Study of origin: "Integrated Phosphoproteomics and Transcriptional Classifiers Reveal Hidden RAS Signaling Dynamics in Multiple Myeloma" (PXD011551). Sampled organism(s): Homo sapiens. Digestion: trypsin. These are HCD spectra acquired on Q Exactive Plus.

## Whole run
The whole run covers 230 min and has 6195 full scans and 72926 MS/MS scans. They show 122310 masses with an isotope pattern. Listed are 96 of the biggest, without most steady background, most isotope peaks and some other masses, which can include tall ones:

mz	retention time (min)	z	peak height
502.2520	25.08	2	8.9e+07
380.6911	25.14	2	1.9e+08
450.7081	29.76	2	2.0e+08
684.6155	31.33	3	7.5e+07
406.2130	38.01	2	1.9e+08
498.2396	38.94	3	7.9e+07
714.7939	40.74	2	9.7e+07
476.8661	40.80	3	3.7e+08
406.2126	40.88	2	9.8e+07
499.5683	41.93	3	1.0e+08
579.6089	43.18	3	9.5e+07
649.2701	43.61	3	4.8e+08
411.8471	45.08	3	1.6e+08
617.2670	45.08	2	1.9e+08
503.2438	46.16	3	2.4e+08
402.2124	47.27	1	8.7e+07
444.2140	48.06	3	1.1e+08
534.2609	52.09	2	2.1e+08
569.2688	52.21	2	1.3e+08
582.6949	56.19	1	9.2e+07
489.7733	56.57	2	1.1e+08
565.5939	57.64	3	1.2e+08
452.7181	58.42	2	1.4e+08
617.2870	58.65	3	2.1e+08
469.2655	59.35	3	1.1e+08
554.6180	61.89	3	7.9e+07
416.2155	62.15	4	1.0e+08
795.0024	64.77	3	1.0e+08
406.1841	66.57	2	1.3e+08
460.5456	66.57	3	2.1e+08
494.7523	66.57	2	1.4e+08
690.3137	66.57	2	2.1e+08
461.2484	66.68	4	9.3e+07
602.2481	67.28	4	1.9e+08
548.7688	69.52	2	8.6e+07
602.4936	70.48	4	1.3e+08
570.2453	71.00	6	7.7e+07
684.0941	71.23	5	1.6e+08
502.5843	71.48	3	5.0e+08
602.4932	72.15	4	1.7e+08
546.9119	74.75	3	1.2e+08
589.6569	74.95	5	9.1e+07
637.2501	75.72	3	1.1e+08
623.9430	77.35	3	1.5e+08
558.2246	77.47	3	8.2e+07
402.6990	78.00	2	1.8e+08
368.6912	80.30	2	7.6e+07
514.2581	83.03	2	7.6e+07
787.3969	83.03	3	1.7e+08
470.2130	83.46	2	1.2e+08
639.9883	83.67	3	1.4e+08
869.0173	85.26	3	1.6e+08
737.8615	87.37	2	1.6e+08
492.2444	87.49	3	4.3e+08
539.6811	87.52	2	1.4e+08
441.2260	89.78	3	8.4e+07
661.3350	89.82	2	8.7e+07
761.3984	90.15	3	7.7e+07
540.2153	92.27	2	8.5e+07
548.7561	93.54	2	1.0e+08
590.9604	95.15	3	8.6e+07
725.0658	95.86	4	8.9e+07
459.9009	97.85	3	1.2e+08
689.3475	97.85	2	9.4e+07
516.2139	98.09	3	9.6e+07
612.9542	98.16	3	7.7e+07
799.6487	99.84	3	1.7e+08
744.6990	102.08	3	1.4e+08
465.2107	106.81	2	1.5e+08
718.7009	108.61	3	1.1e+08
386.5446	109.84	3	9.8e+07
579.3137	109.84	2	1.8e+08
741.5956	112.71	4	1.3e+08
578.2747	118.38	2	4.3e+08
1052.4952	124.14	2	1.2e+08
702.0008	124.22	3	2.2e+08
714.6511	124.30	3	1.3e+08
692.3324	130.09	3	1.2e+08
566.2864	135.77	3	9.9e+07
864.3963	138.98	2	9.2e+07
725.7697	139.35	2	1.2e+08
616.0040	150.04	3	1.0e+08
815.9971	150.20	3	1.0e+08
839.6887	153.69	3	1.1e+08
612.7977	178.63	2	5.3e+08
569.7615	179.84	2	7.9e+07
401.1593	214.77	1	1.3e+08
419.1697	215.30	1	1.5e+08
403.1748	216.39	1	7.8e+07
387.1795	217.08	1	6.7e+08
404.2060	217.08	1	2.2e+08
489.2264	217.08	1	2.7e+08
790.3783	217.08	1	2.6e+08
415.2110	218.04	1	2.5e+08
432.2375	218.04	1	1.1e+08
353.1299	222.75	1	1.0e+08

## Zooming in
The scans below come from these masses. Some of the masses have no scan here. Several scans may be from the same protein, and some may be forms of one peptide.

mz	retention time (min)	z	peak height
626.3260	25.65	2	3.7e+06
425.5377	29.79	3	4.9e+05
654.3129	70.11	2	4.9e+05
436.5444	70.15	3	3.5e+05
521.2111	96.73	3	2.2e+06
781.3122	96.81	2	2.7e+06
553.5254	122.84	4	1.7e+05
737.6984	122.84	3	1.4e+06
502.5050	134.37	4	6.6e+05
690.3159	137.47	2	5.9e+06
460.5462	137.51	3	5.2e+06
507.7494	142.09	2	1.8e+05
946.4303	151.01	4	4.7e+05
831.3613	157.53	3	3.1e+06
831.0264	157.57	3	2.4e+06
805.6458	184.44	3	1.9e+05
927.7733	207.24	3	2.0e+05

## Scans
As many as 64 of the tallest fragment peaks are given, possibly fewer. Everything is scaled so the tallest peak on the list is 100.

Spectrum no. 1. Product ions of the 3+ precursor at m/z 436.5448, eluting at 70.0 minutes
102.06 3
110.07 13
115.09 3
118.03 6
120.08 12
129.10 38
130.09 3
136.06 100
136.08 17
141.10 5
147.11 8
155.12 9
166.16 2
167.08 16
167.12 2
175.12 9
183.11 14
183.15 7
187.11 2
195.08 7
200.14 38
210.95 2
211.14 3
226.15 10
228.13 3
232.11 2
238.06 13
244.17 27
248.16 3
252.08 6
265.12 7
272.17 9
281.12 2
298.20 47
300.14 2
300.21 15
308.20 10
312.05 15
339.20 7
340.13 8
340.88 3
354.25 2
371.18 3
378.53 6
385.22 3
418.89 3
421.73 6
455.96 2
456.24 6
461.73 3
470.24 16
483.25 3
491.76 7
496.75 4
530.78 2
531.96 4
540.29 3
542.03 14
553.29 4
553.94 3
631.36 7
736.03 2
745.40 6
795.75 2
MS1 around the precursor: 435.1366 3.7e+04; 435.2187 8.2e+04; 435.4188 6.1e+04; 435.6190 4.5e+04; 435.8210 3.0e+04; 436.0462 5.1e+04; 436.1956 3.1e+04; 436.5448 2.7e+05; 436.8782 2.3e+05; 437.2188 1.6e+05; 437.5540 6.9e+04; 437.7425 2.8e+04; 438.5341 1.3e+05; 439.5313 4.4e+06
Interpreted peaks:
y1 147.11
y2 244.17
y5 631.36
y6 745.40
y7^2 421.73
b2 228.13
y1-18 129.10
y1-17 130.09
y2-18 226.15
y3-18 354.25
y8-98^2 456.24
y9-98^2 491.76
a2 200.14
Assignment: NLAS[+79.9663]PNC[+57.0215]VKPK 99%

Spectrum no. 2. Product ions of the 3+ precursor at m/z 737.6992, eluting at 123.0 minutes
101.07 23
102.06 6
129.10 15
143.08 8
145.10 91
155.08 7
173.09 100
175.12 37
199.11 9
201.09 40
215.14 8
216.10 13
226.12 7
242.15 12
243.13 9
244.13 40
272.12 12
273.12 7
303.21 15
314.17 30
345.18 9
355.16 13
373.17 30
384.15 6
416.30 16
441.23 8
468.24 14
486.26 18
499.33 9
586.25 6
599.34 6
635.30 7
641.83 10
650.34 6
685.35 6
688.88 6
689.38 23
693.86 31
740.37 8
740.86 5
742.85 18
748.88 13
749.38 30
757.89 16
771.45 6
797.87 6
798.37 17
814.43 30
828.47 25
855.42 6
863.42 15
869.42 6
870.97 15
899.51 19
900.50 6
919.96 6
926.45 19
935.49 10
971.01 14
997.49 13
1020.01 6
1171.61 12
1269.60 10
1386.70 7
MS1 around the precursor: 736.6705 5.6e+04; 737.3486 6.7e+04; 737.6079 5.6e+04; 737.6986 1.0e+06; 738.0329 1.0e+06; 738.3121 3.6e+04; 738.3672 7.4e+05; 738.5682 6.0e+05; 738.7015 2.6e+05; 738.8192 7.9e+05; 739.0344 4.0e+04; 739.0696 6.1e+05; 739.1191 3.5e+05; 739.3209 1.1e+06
Interpreted peaks:
y1 175.12
y2 303.21
y3 416.30
y7 869.42
y8 926.45
y9 997.49
y12 1269.60
y12^2 635.30
y14^2 742.85
y16^2 863.42
y17^2 919.96
y19^2 1020.01
b2 173.09
b3 244.13
b4 373.17
b5 486.26
b6 599.34
b8 814.43
y4-98 499.33
y7-98 771.45
y8-98 828.47
y9-98 899.51
y12-98 1171.61
y13-98^2 650.34
y14-98 1386.70
y14-98^2 693.86
y15-98^2 757.89
y15-18^2 797.87
y15-17^2 798.37
y17-98^2 870.97
y18-98^2 935.49
y19-98^2 971.01
b2-18 155.08
b3-18 226.12
b4-18 355.16
b5-18 468.24
a2 145.10
a4 345.18
AA internal 143.08
AE internal 201.09
EL-28 internal 215.14
QS internal 216.10
LQ internal 242.15
EL internal 243.13
AAE internal 272.12
SQG internal 273.12
AEL internal 314.17
imm(Q) 101.07
imm(E) 102.06
Assignment: TAAELLQSQGSQAGGSQT[+79.9663]LKR 85%; TAAELLQSQGSQAGGS[+79.9663]QTLKR 15%
The doubt is over which residue is modified.

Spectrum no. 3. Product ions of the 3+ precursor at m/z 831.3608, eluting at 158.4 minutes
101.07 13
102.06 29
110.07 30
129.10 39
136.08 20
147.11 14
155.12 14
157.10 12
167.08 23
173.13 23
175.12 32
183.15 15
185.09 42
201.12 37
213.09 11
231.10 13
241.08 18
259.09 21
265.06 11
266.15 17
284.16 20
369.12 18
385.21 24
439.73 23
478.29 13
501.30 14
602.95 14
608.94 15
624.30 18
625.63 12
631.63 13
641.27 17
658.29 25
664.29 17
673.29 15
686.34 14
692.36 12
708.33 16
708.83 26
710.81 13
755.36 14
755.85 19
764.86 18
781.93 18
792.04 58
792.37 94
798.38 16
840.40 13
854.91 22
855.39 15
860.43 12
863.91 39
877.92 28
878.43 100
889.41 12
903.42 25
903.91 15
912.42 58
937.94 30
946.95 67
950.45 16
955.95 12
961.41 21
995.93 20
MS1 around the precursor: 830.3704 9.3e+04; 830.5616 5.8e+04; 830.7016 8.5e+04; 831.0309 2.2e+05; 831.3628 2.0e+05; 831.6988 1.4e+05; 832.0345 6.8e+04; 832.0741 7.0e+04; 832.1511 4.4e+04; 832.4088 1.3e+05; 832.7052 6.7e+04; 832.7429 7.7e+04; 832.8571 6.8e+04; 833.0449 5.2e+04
Interpreted peaks:
y1 175.12
y3 478.29
y7^2 439.73
b2 201.12
y7-18 860.43
y13-98^2 764.86
y15-98^2 863.91
y15-18^2 903.91
y17-98^2 995.93
b3-18 284.16
b4-18 385.21
a2 173.13
precursor-98^3 798.38
imm(E) 102.06
imm(H) 110.07
Assignment: LSTTPS[+79.9663]PTSS[+79.9663]LHEDGVEDFRR via the M+1 peak 30%; LSTTPS[+79.9663]PTS[+79.9663]SLHEDGVEDFRR via the M+1 peak 25%; LSTT[+79.9663]PSPTSS[+79.9663]LHEDGVEDFRR via the M+1 peak 10%; LSTT[+79.9663]PSPTS[+79.9663]SLHEDGVEDFRR via the M+1 peak 10%
The doubt is over which residue is modified.

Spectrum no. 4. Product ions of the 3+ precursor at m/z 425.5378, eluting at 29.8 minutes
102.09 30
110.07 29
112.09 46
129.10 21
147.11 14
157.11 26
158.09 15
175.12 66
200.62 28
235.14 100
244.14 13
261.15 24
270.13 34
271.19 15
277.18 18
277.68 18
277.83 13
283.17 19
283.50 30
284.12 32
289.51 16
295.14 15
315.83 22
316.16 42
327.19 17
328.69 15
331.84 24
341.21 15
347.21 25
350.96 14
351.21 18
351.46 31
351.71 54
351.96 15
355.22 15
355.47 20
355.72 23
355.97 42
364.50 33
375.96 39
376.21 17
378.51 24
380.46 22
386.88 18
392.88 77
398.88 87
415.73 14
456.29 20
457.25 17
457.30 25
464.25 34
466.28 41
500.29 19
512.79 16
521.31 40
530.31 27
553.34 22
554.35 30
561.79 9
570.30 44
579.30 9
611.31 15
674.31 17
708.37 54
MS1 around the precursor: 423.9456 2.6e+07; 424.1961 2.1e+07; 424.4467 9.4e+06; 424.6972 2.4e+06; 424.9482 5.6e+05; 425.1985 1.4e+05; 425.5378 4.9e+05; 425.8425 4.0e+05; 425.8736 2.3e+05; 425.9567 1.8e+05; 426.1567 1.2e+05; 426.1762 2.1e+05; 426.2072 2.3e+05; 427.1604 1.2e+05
Interpreted peaks:
y1 175.12
y4 464.25
y5 611.31
y6 708.37
b2 244.14
b3^2 200.62
b4^2 284.12
y1-18 157.11
y1-17 158.09
b4-98^2 235.14
precursor-98^3 392.88
imm(R-17) 112.09
Assignment: RSRS[+79.9663]PFSTTR 98%

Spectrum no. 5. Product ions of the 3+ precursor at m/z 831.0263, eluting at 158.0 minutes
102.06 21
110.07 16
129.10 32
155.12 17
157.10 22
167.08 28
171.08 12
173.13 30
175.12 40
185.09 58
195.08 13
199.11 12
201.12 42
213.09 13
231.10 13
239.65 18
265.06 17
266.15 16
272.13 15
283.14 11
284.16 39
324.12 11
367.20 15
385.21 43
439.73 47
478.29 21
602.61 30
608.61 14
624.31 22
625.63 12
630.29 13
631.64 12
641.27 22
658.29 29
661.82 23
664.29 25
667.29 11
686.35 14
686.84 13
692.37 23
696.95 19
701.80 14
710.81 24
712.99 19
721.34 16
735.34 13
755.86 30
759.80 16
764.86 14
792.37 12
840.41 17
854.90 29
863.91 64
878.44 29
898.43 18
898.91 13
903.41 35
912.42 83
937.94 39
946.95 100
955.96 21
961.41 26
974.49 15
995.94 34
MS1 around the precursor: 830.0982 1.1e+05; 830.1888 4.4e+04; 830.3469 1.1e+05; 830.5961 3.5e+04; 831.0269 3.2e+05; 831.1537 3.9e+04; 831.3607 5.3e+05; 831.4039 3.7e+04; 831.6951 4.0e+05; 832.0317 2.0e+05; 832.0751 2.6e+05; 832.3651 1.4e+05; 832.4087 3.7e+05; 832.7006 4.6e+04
Interpreted peaks:
y1 175.12
y3 478.29
y3^2 239.65
y7 878.44
y7^2 439.73
y10^2 630.29
y11^2 686.84
b2 201.12
y12-98^2 721.34
y13-98^2 764.86
y15-98^2 863.91
y17-98^2 995.94
b3-18 284.16
b4-18 385.21
a2 173.13
DGV internal 272.13
imm(E) 102.06
imm(H) 110.07
Assignment: LSTTPS[+79.9663]PTSS[+79.9663]LHEDGVEDFRR 50%; LSTT[+79.9663]PSPTSS[+79.9663]LHEDGVEDFRR 20%; LST[+79.9663]TPSPTSS[+79.9663]LHEDGVEDFRR 15%
The doubt is over which residue is modified.

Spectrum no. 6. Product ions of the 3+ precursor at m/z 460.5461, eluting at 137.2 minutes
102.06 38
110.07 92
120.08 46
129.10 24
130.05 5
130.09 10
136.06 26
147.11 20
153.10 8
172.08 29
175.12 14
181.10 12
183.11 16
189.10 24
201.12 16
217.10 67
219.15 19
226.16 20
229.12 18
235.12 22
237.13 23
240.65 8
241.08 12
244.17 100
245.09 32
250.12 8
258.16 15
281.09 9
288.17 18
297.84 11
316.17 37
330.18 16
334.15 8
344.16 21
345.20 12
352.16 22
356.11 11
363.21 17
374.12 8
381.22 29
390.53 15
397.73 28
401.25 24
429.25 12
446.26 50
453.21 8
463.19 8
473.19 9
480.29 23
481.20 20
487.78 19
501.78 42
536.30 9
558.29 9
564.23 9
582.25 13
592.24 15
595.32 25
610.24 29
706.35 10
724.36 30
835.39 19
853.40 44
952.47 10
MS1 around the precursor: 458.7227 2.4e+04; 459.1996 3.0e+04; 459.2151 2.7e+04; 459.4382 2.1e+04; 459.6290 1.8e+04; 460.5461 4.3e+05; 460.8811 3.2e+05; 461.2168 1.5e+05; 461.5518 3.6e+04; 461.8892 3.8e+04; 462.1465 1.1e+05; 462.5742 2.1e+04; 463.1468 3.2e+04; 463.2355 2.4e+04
Interpreted peaks:
y1 147.11
y2 244.17
y3 381.22
y4 480.29
y4^2 240.65
y5 595.32
y6 724.36
y7 853.40
y8 952.47
b2 281.09
y1-18 129.10
y1-17 130.09
y2-18 226.16
y3-18 363.21
y6-18 706.35
y7-18 835.39
b2-98 183.11
b3-98 330.18
b4-98 429.25
b5-98 558.29
DVH internal 352.16
EED-18 internal 356.11
EED internal 374.12
EDVH internal 481.20
imm(E) 102.06
imm(H) 110.07
imm(F) 120.08
Assignment: IS[+79.9663]FVEEDVHPK 99%

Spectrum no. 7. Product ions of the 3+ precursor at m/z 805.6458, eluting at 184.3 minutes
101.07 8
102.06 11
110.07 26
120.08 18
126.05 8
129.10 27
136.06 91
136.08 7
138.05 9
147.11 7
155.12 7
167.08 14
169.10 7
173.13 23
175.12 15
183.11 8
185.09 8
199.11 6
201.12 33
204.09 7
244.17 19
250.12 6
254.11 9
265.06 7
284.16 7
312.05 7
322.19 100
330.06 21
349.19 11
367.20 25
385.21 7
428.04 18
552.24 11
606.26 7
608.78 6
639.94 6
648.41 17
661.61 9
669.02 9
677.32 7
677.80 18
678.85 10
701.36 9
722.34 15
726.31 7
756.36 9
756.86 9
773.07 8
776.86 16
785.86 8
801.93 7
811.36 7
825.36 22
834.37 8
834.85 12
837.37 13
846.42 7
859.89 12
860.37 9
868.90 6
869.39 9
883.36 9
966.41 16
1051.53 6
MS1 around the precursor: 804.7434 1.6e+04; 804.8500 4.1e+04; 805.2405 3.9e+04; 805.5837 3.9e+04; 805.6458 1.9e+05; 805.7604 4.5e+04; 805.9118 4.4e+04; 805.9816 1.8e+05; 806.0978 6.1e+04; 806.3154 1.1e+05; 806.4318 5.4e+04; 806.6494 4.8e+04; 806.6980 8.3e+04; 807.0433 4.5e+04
Interpreted peaks:
y1 175.12
y2 322.19
y6 722.34
y7 837.37
y8 966.41
y9^2 552.24
y10^2 608.78
y14^2 834.85
b2 201.12
y14-98^2 785.86
b2-18 183.11
b3-18 284.16
b4-98 385.21
a2 173.13
imm(E) 102.06
imm(H) 110.07
imm(F) 120.08
Assignment: LSTT[+79.9663]PS[+79.9663]PTSS[+79.9663]LHEDGVEDFR 20%; LSTT[+79.9663]PS[+79.9663]PTS[+79.9663]SLHEDGVEDFR 20%; LSTT[+79.9663]PS[+79.9663]PT[+79.9663]SSLHEDGVEDFR 15%; LST[+79.9663]TPS[+79.9663]PTSS[+79.9663]LHEDGVEDFR 10%
The doubt is over which residue is modified.

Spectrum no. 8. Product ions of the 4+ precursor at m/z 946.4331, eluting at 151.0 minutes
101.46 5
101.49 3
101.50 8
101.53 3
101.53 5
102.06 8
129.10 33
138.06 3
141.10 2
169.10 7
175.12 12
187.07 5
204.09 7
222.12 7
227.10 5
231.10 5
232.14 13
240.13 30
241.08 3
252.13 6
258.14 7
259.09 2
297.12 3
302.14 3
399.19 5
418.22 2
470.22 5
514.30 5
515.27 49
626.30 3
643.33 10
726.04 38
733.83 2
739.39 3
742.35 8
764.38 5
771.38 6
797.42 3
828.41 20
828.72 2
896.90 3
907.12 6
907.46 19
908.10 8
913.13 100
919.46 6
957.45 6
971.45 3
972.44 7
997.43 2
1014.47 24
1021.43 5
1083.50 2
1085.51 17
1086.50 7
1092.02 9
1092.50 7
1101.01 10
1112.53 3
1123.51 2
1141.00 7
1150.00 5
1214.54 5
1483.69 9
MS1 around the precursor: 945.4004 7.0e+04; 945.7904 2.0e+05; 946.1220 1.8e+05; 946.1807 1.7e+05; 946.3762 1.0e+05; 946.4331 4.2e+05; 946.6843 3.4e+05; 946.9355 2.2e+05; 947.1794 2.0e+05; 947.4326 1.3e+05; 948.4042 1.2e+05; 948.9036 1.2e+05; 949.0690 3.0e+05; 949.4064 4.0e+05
Interpreted peaks:
y1 175.12
y2 232.14
y3 418.22
y4 515.27
y5 643.33
y6 771.38
y7 828.41
y8 957.45
y9 1014.47
y10 1085.51
y11 1214.54
y14 1483.69
y14^2 742.35
y18^2 919.46
b2 258.14
b18^2 1021.43
b21^2 1150.00
y5-17 626.30
y8-18^2 470.22
y9-17 997.43
y14-17^2 733.83
b2-18 240.13
b3-18^2 169.10
b10-17 1083.50
b18-98^2 972.44
b21-98^2 1101.01
b21-18^2 1141.00
a1 102.06
EG internal 187.07
PE internal 227.10
TE internal 231.10
ATE internal 302.14
PATE internal 399.19
Assignment: EKPTDTEGLEGS[+79.9663]PEKHEPSAVPATEAGEGQQPWGR via the M+1 peak 75%; EKPTDT[+79.9663]EGLEGSPEKHEPSAVPATEAGEGQQPWGR via the M+1 peak 5%
The doubt is over which residue is modified.

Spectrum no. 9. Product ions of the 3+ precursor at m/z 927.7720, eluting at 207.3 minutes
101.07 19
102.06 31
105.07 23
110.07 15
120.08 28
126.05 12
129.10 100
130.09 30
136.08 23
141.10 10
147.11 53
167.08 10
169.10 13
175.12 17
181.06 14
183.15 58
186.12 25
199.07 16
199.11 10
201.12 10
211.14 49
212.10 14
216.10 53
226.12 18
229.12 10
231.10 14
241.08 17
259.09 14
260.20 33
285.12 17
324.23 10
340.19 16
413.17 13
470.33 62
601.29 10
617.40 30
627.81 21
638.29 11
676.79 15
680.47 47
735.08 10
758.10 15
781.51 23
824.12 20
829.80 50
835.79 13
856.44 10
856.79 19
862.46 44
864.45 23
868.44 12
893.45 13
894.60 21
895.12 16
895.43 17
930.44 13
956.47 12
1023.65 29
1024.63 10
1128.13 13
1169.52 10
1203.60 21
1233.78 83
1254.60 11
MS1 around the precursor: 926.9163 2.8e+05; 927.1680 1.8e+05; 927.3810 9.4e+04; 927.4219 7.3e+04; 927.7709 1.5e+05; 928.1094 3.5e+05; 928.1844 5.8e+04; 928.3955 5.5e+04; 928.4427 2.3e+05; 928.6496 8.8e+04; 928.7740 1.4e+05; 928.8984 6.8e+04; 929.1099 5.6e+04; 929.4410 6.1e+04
Interpreted peaks:
y1 147.11
y2 260.20
y4 470.33
y6 680.47
y7 781.51
y8 894.60
y9 1023.65
y11 1233.78
y11^2 617.40
b2 216.10
y1-18 129.10
y1-17 130.09
b2-17 199.07
b3-98 285.12
precursor-98^3 895.12
LPL internal 324.23
imm(Q) 101.07
imm(E) 102.06
imm(F) 120.08
Assignment: SQS[+79.9663]SS[+79.9663]QFRS[+79.9663]QGKPIELTPLPLLK 25%; SQS[+79.9663]S[+79.9663]SQFRS[+79.9663]QGKPIELTPLPLLK 25%; SQS[+79.9663]S[+79.9663]S[+79.9663]QFRSQGKPIELTPLPLLK 25%; SQSS[+79.9663]S[+79.9663]QFRS[+79.9663]QGKPIELTPLPLLK 10%
The doubt is over which residue is modified.

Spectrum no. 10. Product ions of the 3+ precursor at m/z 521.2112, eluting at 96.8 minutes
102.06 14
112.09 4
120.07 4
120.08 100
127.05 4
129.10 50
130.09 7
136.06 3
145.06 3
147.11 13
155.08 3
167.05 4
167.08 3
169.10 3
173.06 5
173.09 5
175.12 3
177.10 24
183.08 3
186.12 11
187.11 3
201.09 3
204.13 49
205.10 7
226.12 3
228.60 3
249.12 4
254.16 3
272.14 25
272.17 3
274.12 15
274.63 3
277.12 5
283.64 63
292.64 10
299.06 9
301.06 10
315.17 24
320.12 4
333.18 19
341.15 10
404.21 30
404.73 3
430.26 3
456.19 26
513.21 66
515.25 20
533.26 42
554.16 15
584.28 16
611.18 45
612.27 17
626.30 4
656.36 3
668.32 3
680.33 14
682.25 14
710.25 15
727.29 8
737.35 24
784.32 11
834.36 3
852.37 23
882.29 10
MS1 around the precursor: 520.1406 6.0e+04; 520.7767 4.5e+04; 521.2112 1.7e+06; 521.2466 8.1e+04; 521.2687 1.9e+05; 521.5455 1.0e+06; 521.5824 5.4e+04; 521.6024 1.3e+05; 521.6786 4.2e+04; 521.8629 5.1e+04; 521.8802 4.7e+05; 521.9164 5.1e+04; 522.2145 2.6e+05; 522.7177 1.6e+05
Interpreted peaks:
y1 147.11
y2 204.13
y3 333.18
y4 404.21
y5 533.26
y6 680.33
y7 737.35
y8 852.37
b2 272.14
b4 554.16
b5 611.18
b6 710.25
b8 882.29
y1-18 129.10
y1-17 130.09
y2-18 186.12
y2-17 187.11
y3-18 315.17
y5-18 515.25
y8-18 834.36
b3-98 341.15
b4-98 456.19
b4-98^2 228.60
b5-98 513.21
b6-98 612.27
b7-98 727.29
b8-98 784.32
a6 682.25
DG-28 internal 145.06
DG internal 173.06
EA-28 internal 173.09
GF-28 internal 177.10
EA-18 internal 183.08
EA internal 201.09
GF internal 205.10
FE-28 internal 249.12
FE internal 277.12
DGF internal 320.12
imm(E) 102.06
imm(R-17) 112.09
imm(F) 120.08
Assignment: RDS[+79.9663]DGVDGFEAEGK 99%

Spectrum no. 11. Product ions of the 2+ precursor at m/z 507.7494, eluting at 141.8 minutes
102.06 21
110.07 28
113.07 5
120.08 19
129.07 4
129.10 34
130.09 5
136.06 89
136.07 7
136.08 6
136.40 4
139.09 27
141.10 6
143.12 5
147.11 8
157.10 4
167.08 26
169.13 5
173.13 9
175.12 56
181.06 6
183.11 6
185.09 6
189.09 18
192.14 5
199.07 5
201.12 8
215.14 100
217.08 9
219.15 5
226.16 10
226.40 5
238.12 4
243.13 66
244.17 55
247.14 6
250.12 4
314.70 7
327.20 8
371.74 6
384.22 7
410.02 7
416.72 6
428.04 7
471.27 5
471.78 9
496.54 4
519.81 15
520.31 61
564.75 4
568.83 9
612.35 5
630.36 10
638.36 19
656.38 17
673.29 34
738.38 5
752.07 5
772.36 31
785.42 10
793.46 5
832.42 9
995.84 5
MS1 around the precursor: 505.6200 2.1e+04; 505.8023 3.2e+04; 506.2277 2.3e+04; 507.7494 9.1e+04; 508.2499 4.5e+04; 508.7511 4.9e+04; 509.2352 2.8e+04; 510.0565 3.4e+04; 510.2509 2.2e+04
Interpreted peaks:
y1 147.11
y2 244.17
y5 673.29
y6 772.36
b2 243.13
y1-18 129.10
y1-17 130.09
y2-18 226.16
y3-98 327.20
a2 215.14
imm(E) 102.06
imm(F) 120.08
Assignment: LEVFTT[+79.9663]PK 90%; LEVFT[+79.9663]TPK 5%
The doubt is over which residue is modified.

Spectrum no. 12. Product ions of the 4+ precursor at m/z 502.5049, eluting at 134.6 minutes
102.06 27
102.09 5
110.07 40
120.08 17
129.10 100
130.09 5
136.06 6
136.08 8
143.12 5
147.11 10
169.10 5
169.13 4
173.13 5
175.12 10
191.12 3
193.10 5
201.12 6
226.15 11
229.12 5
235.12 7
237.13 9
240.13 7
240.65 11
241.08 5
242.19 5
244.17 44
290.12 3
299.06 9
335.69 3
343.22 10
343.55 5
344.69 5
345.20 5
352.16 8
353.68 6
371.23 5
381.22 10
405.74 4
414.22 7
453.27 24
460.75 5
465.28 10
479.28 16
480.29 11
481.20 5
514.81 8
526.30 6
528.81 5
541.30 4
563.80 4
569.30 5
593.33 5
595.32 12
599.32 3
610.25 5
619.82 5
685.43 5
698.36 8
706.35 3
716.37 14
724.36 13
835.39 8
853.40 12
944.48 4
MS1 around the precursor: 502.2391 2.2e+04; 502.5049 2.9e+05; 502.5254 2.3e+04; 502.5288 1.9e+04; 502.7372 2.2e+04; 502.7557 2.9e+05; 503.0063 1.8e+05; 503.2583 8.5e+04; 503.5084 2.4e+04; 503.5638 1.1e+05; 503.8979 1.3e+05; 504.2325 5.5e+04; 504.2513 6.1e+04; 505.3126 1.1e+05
Relative to scan 6, the neutral mass is about 627.37 Da heavier. Recurring here: that scan's y1, y2, y3, y4, y4^2, y5, y6 and y7.
Interpreted peaks:
y1 147.11
y2 244.17
y3 381.22
y3^2 191.12
y4 480.29
y4^2 240.65
y5 595.32
y6 724.36
y7 853.40
b2 242.19
b3 371.23
y1-18 129.10
y1-17 130.09
y2-18 226.15
y6-18 706.35
y6-18^2 353.68
y7-18 835.39
b7-98^2 405.74
b8-98^2 479.28
b9-98^2 528.81
b10-98^2 593.33
DVH internal 352.16
EDVH internal 481.20
imm(E) 102.06
imm(H) 110.07
imm(F) 120.08
Assignment: LKETRIS[+79.9663]FVEEDVHPK 75%; LKET[+79.9663]RISFVEEDVHPK 20%
The doubt is over which residue is modified.

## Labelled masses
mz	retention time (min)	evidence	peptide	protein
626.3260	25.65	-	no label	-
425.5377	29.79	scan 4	RSRS[+79.9663]PFSTTR	PJA1
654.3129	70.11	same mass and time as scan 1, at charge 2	NLAS[+79.9663]PNC[+57.0215]VKPK	PJA1
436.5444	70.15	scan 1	NLAS[+79.9663]PNC[+57.0215]VKPK	PJA1
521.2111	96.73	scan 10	RDS[+79.9663]DGVDGFEAEGK	ZFR
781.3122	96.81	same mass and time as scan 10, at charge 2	RDS[+79.9663]DGVDGFEAEGK	ZFR
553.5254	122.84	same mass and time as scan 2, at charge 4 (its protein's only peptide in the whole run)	TAAELLQSQGSQAGGSQT[+79.9663]LKR (site uncertain)	SEPTIN6 (rests on one peptide)
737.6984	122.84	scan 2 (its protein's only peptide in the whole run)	TAAELLQSQGSQAGGSQT[+79.9663]LKR (site uncertain)	SEPTIN6 (rests on one peptide)
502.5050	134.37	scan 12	LKETRIS[+79.9663]FVEEDVHPK (site uncertain)	AHCTF1
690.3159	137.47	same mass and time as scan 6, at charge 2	IS[+79.9663]FVEEDVHPK	AHCTF1
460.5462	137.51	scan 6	IS[+79.9663]FVEEDVHPK	AHCTF1
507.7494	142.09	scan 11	LEVFTT[+79.9663]PK (site uncertain)	AHCTF1
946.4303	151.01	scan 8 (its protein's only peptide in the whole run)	EKPTDTEGLEGS[+79.9663]PEKHEPSAVPATEAGEGQQPWGR via the M+1 peak (uncertain)	PPP1R12B, if the peptide is right (rests on one peptide)
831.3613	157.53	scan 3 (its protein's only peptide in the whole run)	LSTTPS[+79.9663]PTSS[+79.9663]LHEDGVEDFRR via the M+1 peak (only a guess)	TOX4, if the peptide is right (rests on one peptide)
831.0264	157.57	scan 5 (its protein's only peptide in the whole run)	LSTTPS[+79.9663]PTSS[+79.9663]LHEDGVEDFRR (site uncertain)	TOX4 (rests on one peptide)
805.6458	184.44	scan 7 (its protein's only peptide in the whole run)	LSTT[+79.9663]PS[+79.9663]PTSS[+79.9663]LHEDGVEDFR (only a guess)	TOX4, if the peptide is right (rests on one peptide)
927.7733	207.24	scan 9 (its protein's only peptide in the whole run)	SQS[+79.9663]SS[+79.9663]QFRS[+79.9663]QGKPIELTPLPLLK (site uncertain)	PPP2R5E (rests on one peptide)

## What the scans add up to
- Scans 1 and 4: 2 peptides of E3 ubiquitin-protein ligase Praja-1 (PJA1, Q8NG27). These scans cover residues 67-76 and 262-272 of its 643 residues.
- Scans 6, 11 and 12: 3 peptides of Protein ELYS (AHCTF1, Q8WYP5). These scans cover residues 1226-1241 and 1252-1259 of its 2266 residues.